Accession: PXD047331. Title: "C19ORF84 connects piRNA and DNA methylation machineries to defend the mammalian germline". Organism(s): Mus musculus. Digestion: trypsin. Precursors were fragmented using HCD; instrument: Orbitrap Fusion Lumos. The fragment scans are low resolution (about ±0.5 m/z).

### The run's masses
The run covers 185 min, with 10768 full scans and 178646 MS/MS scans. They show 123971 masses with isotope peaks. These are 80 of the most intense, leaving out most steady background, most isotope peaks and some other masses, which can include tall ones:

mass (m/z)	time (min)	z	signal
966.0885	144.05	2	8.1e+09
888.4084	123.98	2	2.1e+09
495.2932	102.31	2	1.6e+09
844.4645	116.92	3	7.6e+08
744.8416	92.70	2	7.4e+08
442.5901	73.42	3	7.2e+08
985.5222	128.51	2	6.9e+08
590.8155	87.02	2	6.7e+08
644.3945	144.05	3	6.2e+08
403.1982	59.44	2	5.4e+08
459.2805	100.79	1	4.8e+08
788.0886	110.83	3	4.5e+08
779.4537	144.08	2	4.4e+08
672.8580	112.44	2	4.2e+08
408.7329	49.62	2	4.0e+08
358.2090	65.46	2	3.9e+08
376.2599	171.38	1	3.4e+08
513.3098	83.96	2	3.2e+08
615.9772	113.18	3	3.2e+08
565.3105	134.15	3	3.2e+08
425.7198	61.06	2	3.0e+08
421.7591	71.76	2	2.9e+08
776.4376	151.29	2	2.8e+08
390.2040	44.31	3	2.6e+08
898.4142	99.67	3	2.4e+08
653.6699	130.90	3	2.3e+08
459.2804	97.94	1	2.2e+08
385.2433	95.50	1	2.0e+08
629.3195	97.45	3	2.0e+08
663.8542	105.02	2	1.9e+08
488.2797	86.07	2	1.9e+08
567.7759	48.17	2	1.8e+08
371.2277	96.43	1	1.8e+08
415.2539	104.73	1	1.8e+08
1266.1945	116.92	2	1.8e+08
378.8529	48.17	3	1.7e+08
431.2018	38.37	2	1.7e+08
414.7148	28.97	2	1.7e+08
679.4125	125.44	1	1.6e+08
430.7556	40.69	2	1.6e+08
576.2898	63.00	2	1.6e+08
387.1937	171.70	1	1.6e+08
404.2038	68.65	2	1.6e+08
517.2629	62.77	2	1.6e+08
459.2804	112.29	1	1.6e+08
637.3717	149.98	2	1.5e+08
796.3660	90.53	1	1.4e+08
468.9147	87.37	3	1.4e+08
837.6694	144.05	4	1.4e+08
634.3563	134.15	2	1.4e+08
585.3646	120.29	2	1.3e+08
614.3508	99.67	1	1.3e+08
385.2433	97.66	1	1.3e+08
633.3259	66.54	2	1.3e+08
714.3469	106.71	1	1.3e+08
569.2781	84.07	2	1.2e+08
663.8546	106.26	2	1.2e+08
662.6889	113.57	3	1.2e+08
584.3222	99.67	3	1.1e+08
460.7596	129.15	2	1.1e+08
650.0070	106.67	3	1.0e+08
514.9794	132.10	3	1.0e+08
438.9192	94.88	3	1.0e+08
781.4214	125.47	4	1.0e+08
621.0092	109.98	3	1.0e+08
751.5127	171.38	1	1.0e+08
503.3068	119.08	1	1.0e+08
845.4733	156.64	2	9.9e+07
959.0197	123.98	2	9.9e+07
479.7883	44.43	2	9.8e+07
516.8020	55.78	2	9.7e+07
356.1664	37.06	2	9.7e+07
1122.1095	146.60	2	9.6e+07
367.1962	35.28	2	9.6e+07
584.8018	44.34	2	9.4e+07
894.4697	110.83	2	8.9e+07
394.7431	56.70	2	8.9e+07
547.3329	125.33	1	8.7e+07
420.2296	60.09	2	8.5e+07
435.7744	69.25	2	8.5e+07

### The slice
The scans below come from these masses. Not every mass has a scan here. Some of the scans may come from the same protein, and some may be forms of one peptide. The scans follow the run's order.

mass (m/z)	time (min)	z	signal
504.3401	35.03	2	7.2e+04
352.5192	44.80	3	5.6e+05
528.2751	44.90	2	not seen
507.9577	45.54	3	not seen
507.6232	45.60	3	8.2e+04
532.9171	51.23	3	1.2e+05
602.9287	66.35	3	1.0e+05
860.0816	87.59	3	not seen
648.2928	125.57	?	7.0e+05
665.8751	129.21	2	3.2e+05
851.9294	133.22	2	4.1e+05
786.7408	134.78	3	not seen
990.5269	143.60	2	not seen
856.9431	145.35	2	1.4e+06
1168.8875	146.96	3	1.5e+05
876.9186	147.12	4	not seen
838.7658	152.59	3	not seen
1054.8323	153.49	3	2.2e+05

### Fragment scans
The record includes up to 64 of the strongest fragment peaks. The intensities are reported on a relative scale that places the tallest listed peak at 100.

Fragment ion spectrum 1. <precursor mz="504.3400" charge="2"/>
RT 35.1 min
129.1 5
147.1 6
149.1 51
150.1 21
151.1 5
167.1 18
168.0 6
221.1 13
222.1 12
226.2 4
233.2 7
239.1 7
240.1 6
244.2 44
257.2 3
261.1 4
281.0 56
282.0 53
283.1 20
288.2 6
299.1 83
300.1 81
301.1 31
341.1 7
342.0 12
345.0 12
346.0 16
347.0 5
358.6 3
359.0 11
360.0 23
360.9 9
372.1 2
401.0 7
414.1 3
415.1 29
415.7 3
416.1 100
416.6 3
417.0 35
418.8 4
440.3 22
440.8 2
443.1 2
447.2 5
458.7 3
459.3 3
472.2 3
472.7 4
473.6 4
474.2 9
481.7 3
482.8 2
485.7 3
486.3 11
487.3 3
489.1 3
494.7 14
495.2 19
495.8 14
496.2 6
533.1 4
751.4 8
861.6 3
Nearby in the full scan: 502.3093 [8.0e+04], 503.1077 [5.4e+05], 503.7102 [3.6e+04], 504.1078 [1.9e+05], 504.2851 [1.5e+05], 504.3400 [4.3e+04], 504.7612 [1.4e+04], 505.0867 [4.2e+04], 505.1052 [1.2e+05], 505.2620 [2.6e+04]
Best match: KKHVVAVVK
Posterior probability: 85%
Peak assignments:
m/z 147.1: y1
m/z 416.1: y4
m/z 751.4: y7
m/z 440.3: y8++
m/z 257.2: b2
m/z 861.6: b8
m/z 129.1: y1-H2O
m/z 239.1: b2-H2O
m/z 495.2: parent-H2O++

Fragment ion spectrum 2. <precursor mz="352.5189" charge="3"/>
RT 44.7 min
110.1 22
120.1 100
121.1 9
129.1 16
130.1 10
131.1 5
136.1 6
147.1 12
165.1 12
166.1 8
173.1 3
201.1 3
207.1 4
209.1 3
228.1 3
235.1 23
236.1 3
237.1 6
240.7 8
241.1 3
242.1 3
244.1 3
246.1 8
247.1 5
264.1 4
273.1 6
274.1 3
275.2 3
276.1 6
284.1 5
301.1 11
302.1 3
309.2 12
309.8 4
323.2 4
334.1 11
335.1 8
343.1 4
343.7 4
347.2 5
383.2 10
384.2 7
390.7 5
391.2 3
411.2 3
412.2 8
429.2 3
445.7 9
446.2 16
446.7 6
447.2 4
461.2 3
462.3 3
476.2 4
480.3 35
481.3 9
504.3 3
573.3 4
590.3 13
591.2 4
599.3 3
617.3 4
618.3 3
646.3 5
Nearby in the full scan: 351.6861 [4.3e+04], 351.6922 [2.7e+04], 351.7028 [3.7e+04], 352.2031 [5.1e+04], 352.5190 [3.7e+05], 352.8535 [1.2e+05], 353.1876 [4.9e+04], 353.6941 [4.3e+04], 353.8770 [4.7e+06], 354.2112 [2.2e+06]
Best match: FQYHPHVK
Posterior probability: 99%
Peak assignments:
m/z 147.1: y1
m/z 246.1: y2
m/z 383.2: y3
m/z 480.3: y4
m/z 240.7: y4++
m/z 617.3: y5
m/z 309.2: y5++
m/z 390.7: y6++
m/z 276.1: b2
m/z 129.1: y1-H2O
m/z 228.1: y2-H2O
m/z 411.2: a3
m/z 110.1: H immonium
m/z 120.1: F immonium
m/z 136.1: Y immonium
m/z 481.3: y4 isotope

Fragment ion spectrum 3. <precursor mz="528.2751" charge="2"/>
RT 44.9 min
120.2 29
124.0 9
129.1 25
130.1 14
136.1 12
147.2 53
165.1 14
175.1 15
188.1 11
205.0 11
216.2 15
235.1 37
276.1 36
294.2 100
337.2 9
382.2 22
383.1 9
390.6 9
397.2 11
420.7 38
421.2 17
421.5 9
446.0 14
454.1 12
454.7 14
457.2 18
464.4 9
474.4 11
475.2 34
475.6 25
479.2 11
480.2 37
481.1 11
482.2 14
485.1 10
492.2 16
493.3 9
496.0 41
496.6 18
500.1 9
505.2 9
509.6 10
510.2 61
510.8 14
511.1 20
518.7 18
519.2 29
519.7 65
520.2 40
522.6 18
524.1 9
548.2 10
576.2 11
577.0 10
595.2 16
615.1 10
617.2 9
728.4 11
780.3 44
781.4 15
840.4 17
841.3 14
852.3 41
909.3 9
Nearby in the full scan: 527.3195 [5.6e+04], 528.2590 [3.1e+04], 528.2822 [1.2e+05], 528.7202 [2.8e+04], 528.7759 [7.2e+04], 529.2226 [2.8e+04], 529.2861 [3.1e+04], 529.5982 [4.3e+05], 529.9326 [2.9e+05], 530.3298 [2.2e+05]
Same neutral mass as scan 2, in a different charge state and at about the same time. Recurring here: that scan's b2, y1, y4 and y5.
Best match: FQYHPHVK
Posterior probability: 98%
Peak assignments:
m/z 147.2: y1
m/z 480.2: y4
m/z 617.2: y5
m/z 780.3: y6
m/z 276.1: b2
m/z 576.2: b4
m/z 909.3: b7
m/z 129.1: y1-H2O
m/z 421.2: b3-H2O
m/z 519.7: parent-H2O++
m/z 520.2: parent-NH3++
m/z 136.1: Y immonium
m/z 481.1: y4 isotope
m/z 781.4: y6 isotope

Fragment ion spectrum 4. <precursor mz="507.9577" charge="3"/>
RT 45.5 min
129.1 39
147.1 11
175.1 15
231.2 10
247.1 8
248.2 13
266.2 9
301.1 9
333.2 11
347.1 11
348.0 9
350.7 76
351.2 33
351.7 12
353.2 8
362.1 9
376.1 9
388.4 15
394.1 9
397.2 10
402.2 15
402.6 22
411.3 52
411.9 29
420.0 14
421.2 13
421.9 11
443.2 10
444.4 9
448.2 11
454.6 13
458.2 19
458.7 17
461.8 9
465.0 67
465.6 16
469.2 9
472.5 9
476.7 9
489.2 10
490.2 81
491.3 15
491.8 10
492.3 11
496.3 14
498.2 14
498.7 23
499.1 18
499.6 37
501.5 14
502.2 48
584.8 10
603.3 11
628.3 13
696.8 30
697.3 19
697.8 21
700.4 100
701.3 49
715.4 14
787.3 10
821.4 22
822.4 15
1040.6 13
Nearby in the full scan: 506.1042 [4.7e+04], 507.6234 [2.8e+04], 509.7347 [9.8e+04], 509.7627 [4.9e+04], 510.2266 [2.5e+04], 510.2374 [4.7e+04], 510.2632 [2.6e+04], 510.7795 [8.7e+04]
Best match: KHSKPGSVPIVSER picked at isotope +1
Posterior probability: 99%
Peak assignments:
m/z 175.1: y1
m/z 490.2: y4
m/z 603.3: y5
m/z 700.4: y6
m/z 350.7: y6++
m/z 472.5: y9++
m/z 1040.6: y10
m/z 584.8: y11++
m/z 628.3: y12++
m/z 696.8: y13++
m/z 465.0: y13+++
m/z 266.2: b2
m/z 353.2: b3
m/z 821.4: b8
m/z 411.3: b8++
m/z 248.2: b2-H2O
m/z 491.3: y4 isotope
m/z 701.3: y6 isotope

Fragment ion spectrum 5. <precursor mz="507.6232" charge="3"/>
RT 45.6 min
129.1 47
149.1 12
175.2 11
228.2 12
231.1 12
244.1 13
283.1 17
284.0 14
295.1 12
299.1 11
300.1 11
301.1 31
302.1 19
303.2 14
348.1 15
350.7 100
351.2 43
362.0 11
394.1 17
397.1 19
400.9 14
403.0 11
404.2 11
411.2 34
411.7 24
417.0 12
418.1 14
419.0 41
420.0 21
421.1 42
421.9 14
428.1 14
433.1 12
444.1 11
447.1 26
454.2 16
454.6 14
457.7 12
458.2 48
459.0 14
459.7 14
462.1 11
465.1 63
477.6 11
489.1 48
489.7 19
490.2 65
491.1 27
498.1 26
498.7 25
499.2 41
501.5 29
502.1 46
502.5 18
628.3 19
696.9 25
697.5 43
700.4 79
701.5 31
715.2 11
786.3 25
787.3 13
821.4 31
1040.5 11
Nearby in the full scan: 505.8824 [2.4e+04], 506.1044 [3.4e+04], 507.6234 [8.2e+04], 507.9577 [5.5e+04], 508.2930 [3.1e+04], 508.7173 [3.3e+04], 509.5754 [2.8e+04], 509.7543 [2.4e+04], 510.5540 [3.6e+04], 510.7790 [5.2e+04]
Best match: KHSKPGSVPIVSER
Posterior probability: 99%
Peak assignments:
m/z 175.2: y1
m/z 490.2: y4
m/z 700.4: y6
m/z 350.7: y6++
m/z 1040.5: y10
m/z 628.3: y12++
m/z 696.9: y13++
m/z 465.1: y13+++
m/z 362.0: b7++
m/z 821.4: b8
m/z 411.2: b8++
m/z 459.7: b9++
m/z 491.1: y4 isotope
m/z 701.5: y6 isotope

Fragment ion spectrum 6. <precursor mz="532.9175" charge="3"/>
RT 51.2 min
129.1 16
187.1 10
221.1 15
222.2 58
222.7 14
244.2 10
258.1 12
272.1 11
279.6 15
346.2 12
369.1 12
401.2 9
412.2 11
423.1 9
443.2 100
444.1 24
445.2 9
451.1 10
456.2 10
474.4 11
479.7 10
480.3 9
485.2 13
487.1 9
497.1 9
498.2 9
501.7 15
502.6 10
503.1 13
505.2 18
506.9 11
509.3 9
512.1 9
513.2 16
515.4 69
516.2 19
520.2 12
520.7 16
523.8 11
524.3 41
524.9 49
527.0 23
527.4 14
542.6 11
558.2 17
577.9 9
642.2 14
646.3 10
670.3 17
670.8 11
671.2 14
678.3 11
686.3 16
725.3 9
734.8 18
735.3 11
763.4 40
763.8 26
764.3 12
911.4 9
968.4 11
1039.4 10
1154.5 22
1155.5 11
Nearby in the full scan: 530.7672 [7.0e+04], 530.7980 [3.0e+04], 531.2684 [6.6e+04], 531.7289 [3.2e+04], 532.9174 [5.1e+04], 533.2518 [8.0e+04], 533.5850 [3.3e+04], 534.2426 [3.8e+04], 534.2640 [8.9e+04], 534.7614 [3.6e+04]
Best match: AGEVRPN[Deamidated]GEGADPGGGR
Posterior probability: 95%
Peak assignments:
m/z 346.2: y4
m/z 443.2: y5
m/z 222.2: y5++
m/z 558.2: y6
m/z 279.6: y6++
m/z 686.3: y8
m/z 542.6: y12++
m/z 670.3: y14++
m/z 734.8: y15++
m/z 763.4: y16++
m/z 129.1: b2
m/z 258.1: b3
m/z 513.2: b5
m/z 725.3: b7
m/z 911.4: b9
m/z 456.2: b9++
m/z 968.4: b10
m/z 1039.4: b11
m/z 520.7: b11++
m/z 1154.5: b12
m/z 577.9: b12++
m/z 272.1: y3-NH3
m/z 527.0: parent-H2O+++
m/z 444.1: y5 isotope
m/z 1155.5: b12 isotope

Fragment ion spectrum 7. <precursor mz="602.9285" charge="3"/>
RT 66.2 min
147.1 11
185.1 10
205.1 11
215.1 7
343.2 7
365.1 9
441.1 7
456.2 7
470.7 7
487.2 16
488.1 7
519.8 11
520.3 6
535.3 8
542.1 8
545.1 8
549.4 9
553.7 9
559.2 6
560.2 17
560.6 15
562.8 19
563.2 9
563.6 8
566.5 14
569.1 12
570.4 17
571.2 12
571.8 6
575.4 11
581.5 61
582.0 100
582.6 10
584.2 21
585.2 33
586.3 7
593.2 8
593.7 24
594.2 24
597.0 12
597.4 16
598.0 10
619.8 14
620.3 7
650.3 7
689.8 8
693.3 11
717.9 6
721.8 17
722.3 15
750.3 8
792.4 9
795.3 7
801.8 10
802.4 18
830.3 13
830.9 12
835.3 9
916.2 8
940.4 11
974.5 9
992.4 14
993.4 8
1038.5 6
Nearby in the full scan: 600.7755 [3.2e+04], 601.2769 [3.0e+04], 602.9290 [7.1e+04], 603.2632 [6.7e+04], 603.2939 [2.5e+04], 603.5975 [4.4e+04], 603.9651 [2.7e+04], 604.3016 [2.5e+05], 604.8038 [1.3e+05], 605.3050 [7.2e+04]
Best match: M[Oxidation]GC[Carbamidomethyl]GM[Oxidation]AEFVDKDVTSK
Posterior probability: 99%
Peak assignments:
m/z 147.1: y1
m/z 549.4: y5
m/z 792.4: y7
m/z 1038.5: y9
m/z 519.8: y9++
m/z 584.2: y10++
m/z 619.8: y11++
m/z 693.3: y12++
m/z 721.8: y13++
m/z 801.8: y14++
m/z 830.3: y15++
m/z 205.1: b2
m/z 365.1: b3
m/z 569.1: b5
m/z 916.2: b8
m/z 575.4: y10-H2O++
m/z 597.0: parent-H2O+++

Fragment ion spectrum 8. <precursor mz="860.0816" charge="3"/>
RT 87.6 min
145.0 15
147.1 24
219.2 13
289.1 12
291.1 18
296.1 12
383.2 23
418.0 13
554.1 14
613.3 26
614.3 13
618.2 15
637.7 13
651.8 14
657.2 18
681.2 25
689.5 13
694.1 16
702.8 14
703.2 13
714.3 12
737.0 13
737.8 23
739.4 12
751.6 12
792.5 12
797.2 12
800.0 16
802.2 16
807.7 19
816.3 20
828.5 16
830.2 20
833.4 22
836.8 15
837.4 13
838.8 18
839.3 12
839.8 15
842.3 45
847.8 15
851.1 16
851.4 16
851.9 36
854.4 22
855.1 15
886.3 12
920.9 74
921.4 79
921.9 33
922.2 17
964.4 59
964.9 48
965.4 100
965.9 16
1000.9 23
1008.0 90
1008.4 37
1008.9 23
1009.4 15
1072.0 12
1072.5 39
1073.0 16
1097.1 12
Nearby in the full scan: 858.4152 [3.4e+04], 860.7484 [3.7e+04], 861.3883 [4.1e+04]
Best match: SSGGM[Oxidation]QSSPAAEGLARPQVPSSSAFR
Posterior probability: 90%
Peak assignments:
m/z 737.0: y14++
m/z 837.4: y16++
m/z 921.4: y18++
m/z 964.4: y19++
m/z 1008.0: y20++
m/z 1072.5: y21++
m/z 289.1: b4
m/z 147.1: a2
m/z 854.4: parent-H2O+++

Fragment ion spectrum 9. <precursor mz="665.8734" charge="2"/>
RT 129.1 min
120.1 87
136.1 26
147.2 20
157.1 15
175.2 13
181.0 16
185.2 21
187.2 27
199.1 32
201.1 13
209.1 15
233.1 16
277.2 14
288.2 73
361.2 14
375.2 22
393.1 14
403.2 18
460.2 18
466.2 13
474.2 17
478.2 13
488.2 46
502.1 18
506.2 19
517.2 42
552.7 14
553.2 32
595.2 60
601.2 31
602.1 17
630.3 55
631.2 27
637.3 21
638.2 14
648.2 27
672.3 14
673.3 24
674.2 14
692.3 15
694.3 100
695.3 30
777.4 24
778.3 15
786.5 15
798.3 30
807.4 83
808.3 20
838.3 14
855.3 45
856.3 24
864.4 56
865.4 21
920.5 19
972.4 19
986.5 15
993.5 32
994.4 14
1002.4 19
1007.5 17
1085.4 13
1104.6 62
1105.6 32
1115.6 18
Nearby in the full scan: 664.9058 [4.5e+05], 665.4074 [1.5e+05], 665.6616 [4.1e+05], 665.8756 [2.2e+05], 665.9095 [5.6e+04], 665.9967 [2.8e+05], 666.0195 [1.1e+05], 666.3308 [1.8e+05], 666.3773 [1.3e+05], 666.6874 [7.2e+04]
Best match: EPPSLLGYLSVR
Posterior probability: 99%
Peak assignments:
m/z 175.2: y1
m/z 361.2: y3
m/z 474.2: y4
m/z 694.3: y6
m/z 807.4: y7
m/z 920.5: y8
m/z 1007.5: y9
m/z 1104.6: y10
m/z 553.2: y10++
m/z 601.2: y11++
m/z 157.1: y1-H2O
m/z 209.1: b2-H2O
m/z 393.1: b4-H2O
m/z 506.2: b5-H2O
m/z 199.1: a2
m/z 637.3: y5 or b6
m/z 136.1: Y immonium
m/z 695.3: y6 isotope
m/z 808.3: y7 isotope
m/z 1105.6: y10 isotope

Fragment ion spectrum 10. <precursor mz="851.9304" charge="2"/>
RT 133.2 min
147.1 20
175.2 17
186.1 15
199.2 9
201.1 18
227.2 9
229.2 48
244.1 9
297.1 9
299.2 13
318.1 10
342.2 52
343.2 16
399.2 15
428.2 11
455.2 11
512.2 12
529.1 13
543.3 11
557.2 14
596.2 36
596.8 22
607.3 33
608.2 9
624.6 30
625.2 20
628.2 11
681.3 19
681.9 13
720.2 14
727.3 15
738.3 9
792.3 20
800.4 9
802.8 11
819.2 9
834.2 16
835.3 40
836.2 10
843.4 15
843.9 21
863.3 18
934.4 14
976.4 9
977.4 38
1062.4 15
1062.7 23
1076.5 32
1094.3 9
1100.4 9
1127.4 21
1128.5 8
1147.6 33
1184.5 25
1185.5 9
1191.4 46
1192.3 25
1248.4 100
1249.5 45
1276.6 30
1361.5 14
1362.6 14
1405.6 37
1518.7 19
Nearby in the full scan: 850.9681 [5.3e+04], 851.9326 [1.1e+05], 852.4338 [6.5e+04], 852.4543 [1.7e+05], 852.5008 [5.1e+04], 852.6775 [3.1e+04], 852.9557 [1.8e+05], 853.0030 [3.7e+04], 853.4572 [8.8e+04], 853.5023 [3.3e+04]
Best match: DLLLGPC[Carbamidomethyl]VDLPM[Oxidation]TSR
Posterior probability: 99%
Peak assignments:
m/z 175.2: y1
m/z 607.3: y5
m/z 720.2: y6
m/z 835.3: y7
m/z 934.4: y8
m/z 1094.3: y9
m/z 1191.4: y10
m/z 596.2: y10++
m/z 1248.4: y11
m/z 624.6: y11++
m/z 1361.5: y12
m/z 681.3: y12++
m/z 229.2: b2
m/z 342.2: b3
m/z 455.2: b4
m/z 512.2: b5
m/z 244.1: y2-H2O
m/z 201.1: a2
m/z 608.2: y5 isotope
m/z 836.2: y7 isotope
m/z 1192.3: y10 isotope
m/z 1249.5: y11 isotope
m/z 1362.6: y12 isotope

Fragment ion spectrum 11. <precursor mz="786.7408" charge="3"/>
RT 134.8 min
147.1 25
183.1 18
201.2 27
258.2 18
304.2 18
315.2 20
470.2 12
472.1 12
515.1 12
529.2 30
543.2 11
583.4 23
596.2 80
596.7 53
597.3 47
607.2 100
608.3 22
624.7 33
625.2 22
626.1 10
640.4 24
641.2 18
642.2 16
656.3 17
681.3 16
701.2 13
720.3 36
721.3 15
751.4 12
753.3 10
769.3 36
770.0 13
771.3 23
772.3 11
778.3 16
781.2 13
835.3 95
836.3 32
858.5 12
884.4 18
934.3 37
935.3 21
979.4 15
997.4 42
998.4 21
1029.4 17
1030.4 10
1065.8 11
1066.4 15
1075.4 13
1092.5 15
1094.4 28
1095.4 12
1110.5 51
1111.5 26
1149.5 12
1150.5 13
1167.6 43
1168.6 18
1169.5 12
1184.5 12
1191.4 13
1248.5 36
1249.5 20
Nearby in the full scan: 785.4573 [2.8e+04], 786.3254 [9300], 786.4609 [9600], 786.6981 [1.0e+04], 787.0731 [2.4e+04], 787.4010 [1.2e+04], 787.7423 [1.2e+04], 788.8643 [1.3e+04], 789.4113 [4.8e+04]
Against scan 10, the neutral mass is about 655.35 Da heavier. Shared peaks include scan 10's y7, y8, y9, y10, y10++, y11, y11++ and y12++. Moved by the same mass: that scan's b2 to 884.4 (b8 here), b3 to 997.4 (b9 here), b4 to 1110.5 (b10 here), b5 to 1167.6 (b11 here).
Best match: EVEGLKDLLLGPC[Carbamidomethyl]VDLPM[Oxidation]TSR
Posterior probability: 98%
Peak assignments:
m/z 607.2: y5
m/z 304.2: y5++
m/z 720.3: y6
m/z 835.3: y7
m/z 934.3: y8
m/z 1094.4: y9
m/z 1191.4: y10
m/z 596.2: y10++
m/z 1248.5: y11
m/z 624.7: y11++
m/z 681.3: y12++
m/z 656.3: b6
m/z 771.3: b7
m/z 884.4: b8
m/z 997.4: b9
m/z 1110.5: b10
m/z 1167.6: b11
m/z 979.4: b9-H2O
m/z 1149.5: b11-H2O
m/z 753.3: b7-H2O or b14-H2O++
m/z 1092.5: b20++ or b10-H2O
m/z 608.3: y5 isotope
m/z 721.3: y6 isotope
m/z 772.3: b7 isotope
m/z 836.3: y7 isotope
m/z 935.3: y8 isotope
m/z 1095.4: y9 isotope
m/z 1111.5: b10 isotope
m/z 1168.6: b11 isotope
m/z 1249.5: y11 isotope

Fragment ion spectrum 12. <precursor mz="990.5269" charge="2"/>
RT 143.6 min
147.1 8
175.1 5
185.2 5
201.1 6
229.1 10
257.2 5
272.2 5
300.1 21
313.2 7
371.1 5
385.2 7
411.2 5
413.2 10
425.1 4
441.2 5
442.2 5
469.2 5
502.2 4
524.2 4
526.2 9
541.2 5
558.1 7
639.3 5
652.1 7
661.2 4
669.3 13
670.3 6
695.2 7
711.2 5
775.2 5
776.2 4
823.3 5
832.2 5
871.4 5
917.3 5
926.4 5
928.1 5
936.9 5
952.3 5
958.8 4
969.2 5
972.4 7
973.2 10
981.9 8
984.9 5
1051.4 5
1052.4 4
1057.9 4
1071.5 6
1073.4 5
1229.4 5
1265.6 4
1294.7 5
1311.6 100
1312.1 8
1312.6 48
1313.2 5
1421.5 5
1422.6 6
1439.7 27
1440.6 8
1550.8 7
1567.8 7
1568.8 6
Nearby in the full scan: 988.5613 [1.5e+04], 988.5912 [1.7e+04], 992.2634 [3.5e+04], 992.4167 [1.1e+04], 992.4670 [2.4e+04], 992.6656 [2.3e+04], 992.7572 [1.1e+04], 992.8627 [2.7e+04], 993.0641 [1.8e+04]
Best match: VEALQQPYVEALLSYTR
Posterior probability: 99%
Peak assignments:
m/z 175.1: y1
m/z 526.2: y4
m/z 639.3: y5
m/z 823.3: y7
m/z 1311.6: y11
m/z 1439.7: y12
m/z 1567.8: y13
m/z 229.1: b2
m/z 300.1: b3
m/z 413.2: b4
m/z 541.2: b5
m/z 669.3: b6
m/z 1294.7: y11-NH3
m/z 1422.6: y12-NH3
m/z 1550.8: y13-NH3
m/z 524.2: b5-NH3
m/z 201.1: a2
m/z 272.2: a3
m/z 385.2: a4
m/z 670.3: b6 isotope
m/z 1440.6: y12 isotope
m/z 1568.8: y13 isotope

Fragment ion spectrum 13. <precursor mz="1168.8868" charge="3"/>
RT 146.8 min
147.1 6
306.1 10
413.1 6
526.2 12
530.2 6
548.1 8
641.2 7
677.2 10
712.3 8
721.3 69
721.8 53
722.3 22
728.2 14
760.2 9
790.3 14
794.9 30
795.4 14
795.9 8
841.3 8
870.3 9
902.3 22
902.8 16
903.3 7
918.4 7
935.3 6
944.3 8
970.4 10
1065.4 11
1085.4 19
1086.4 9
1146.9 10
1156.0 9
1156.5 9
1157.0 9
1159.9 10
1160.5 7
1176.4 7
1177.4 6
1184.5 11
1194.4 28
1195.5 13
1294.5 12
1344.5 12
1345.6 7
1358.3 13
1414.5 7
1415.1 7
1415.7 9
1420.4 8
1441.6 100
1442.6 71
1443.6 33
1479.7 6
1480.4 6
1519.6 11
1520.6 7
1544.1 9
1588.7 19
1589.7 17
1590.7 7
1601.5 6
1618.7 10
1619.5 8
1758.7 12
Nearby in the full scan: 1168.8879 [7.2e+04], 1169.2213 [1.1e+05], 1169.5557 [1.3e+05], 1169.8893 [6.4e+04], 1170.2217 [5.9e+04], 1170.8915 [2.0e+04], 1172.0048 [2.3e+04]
Best match: TGM[Oxidation]LEELQM[Oxidation]EPEVVQGLFPC[Carbamidomethyl]VDELSDIHTR
Posterior probability: 99%
Peak assignments:
m/z 413.1: y3
m/z 526.2: y4
m/z 641.2: y5
m/z 728.2: y6
m/z 841.3: y7
m/z 970.4: y8
m/z 1085.4: y9
m/z 1184.5: y10
m/z 1344.5: y11
m/z 1441.6: y12
m/z 721.3: y12++
m/z 1588.7: y13
m/z 794.9: y13++
m/z 1758.7: y15
m/z 944.3: y16++
m/z 1156.0: y20++
m/z 1294.5: y22++
m/z 1358.3: y23++
m/z 1415.1: y24++
m/z 1479.7: y25++
m/z 1544.1: y26++
m/z 306.1: b3
m/z 548.1: b5
m/z 677.2: b6
m/z 790.3: b7
m/z 918.4: b8
m/z 1065.4: b9
m/z 1194.4: b10
m/z 1420.4: b12
m/z 1519.6: b13
m/z 760.2: b13++
m/z 1618.7: b14
m/z 902.3: b16++
m/z 1146.9: y20-H2O++
m/z 530.2: b5-H2O
m/z 1176.4: b10-H2O
m/z 1601.5: b14-NH3
m/z 1086.4: y9 isotope
m/z 1195.5: b10 isotope
m/z 1345.6: y11 isotope
m/z 1442.6: y12 isotope
m/z 1520.6: b13 isotope
m/z 1589.7: y13 isotope
m/z 1619.5: b14 isotope

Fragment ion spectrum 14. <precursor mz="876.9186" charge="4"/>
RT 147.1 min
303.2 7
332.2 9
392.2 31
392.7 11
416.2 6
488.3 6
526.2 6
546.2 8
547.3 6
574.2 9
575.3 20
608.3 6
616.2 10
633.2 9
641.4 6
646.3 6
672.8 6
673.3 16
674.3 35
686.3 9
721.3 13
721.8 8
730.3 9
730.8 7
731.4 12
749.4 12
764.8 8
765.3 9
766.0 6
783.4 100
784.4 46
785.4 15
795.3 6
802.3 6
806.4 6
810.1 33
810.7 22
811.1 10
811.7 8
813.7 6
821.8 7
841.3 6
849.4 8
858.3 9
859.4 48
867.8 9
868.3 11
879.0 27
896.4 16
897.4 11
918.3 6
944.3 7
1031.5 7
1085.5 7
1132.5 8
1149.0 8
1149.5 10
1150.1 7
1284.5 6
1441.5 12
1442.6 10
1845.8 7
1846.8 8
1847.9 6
Same neutral mass as scan 13, at another charge and at about the same time. Shared peaks include scan 13's b8, y4, y5, y7, y9, y12, y12++ and y16++.
Best match: TGM[Oxidation]LEELQM[Oxidation]EPEVVQGLFPC[Carbamidomethyl]VDELSDIHTR
Posterior probability: 85%
Other contenders: C[Carbamidomethyl]DEWQDDLQQQRADWEASGTLLKGVSLMPK [5%]
Peak assignments for the leading candidate:
m/z 526.2: y4
m/z 641.4: y5
m/z 841.3: y7
m/z 1085.5: y9
m/z 673.3: y11++
m/z 1441.5: y12
m/z 721.3: y12++
m/z 944.3: y16++
m/z 918.3: b8
m/z 810.1: b14++
m/z 1442.6: y12 isotope

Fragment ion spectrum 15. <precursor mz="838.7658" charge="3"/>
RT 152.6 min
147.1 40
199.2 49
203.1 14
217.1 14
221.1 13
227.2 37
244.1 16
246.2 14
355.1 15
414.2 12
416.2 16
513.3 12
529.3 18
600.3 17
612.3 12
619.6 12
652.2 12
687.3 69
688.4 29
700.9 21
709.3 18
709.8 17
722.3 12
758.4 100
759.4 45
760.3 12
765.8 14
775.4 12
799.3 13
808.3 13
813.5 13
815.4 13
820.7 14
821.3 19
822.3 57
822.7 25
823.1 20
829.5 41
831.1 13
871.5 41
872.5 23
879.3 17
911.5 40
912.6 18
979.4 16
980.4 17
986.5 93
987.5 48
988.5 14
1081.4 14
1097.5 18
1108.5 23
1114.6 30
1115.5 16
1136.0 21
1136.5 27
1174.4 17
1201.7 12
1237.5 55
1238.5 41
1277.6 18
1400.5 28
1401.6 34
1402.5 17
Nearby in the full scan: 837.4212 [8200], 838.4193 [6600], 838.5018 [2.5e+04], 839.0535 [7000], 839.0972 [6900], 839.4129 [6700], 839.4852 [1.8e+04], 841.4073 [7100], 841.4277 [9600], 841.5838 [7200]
Best match: ILQN[Deamidated]SHGVEEEYQDLASALGLVK
Posterior probability: 80%
Peak assignments:
m/z 147.1: y1
m/z 246.2: y2
m/z 416.2: y4
m/z 529.3: y5
m/z 600.3: y6
m/z 687.3: y7
m/z 758.4: y8
m/z 871.5: y9
m/z 986.5: y10
m/z 1114.6: y11
m/z 1277.6: y12
m/z 227.2: b2
m/z 355.1: b3
m/z 1108.5: b10
m/z 1237.5: b11
m/z 619.6: b11++
m/z 1400.5: b12
m/z 700.9: b12++
m/z 822.3: b14++
m/z 879.3: b15++
m/z 813.5: b14-H2O++
m/z 199.2: a2
m/z 979.4: b9 or y18++
m/z 688.4: y7 isotope
m/z 759.4: y8 isotope
m/z 872.5: y9 isotope
m/z 987.5: y10 isotope
m/z 1115.5: y11 isotope
m/z 1238.5: b11 isotope

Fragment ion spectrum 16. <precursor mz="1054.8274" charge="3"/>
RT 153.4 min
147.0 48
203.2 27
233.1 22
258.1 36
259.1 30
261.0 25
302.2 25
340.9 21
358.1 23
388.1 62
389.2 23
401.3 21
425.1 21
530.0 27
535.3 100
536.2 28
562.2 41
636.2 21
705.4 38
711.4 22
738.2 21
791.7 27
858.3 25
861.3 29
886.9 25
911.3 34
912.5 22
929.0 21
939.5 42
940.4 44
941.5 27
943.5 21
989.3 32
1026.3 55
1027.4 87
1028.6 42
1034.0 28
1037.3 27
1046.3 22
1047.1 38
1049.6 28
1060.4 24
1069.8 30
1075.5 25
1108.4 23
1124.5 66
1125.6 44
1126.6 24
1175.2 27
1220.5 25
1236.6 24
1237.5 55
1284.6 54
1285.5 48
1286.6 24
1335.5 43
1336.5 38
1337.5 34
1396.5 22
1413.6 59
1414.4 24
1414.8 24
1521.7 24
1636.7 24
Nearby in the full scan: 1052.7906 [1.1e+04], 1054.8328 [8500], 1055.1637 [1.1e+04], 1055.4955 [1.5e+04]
Best match: LFSASEFEDPIVGEDIEC[Carbamidomethyl]ANSM[Oxidation]GLFLQK
Posterior probability: 99%
Peak assignments:
m/z 147.0: y1
m/z 388.1: y3
m/z 535.3: y4
m/z 705.4: y6
m/z 939.5: y8
m/z 1124.5: y10
m/z 1284.6: y11
m/z 1413.6: y12
m/z 261.0: b2
m/z 911.3: b8
m/z 1026.3: b9
m/z 1236.6: b11
m/z 1335.5: b12
m/z 1521.7: b14
m/z 1636.7: b15
m/z 940.4: b17++
m/z 258.1: y2-NH3
m/z 1396.5: y12-NH3
m/z 1220.5: b22-H2O++
m/z 233.1: a2
m/z 1060.4: y19-NH3++ or y19-H2O++
m/z 389.2: y3 isotope
m/z 536.2: y4 isotope
m/z 1125.6: y10 isotope
m/z 1285.5: y11 isotope
m/z 1336.5: b12 isotope

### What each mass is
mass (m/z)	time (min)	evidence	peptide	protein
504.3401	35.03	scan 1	KKHVVAVVK	Dcaf13
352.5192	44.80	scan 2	FQYHPHVK	Dcaf13
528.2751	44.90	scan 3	FQYHPHVK	Dcaf13
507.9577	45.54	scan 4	KHSKPGSVPIVSER picked at isotope +1	Dcaf13
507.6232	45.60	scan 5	KHSKPGSVPIVSER	Dcaf13
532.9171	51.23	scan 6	AGEVRPN[Deamidated]GEGADPGGGR	Znf219
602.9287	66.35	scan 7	M[Oxidation]GC[Carbamidomethyl]GM[Oxidation]AEFVDKDVTSK	Fdft1
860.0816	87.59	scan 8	SSGGM[Oxidation]QSSPAAEGLARPQVPSSSAFR	Znf219
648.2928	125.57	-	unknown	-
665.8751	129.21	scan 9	EPPSLLGYLSVR	Znf219
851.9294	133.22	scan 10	DLLLGPC[Carbamidomethyl]VDLPM[Oxidation]TSR	Arhgef2
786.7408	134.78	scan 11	EVEGLKDLLLGPC[Carbamidomethyl]VDLPM[Oxidation]TSR	Arhgef2
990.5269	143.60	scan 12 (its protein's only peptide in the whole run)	VEALQQPYVEALLSYTR	Nr1h2 (rests on one peptide)
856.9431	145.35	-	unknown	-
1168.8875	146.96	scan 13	TGM[Oxidation]LEELQM[Oxidation]EPEVVQGLFPC[Carbamidomethyl]VDELSDIHTR	Arhgef2
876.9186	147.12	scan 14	TGM[Oxidation]LEELQM[Oxidation]EPEVVQGLFPC[Carbamidomethyl]VDELSDIHTR	Arhgef2
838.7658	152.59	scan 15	ILQN[Deamidated]SHGVEEEYQDLASALGLVK (uncertain)	Arhgef2, if the peptide is right
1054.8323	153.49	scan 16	LFSASEFEDPIVGEDIEC[Carbamidomethyl]ANSM[Oxidation]GLFLQK	Fdft1

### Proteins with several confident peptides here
- Scans 1, 2, 3, 4 and 5: 3 peptides of DDB1- and CUL4-associated factor 13 (Dcaf13, Q6PAC3). These scans cover residues 381-388 and 423-445 of its 445 residues.
- Scans 6, 8 and 9: 3 peptides of Zinc finger protein 219 (Znf219, Q6IQX8). These scans cover residues 143-168 and 377-405 of its 726 residues.
- Scans 7 and 16: 2 peptides of Squalene synthase (Fdft1, P53798). These scans cover residues 150-165 and 186-213 of its 416 residues.
- Scans 10, 11, 13 and 14: 3 peptides of Rho guanine nucleotide exchange factor 2 (Arhgef2, Q60875). These scans cover residues 264-293 and 662-682 of its 985 residues. Scan 15 may belong here too.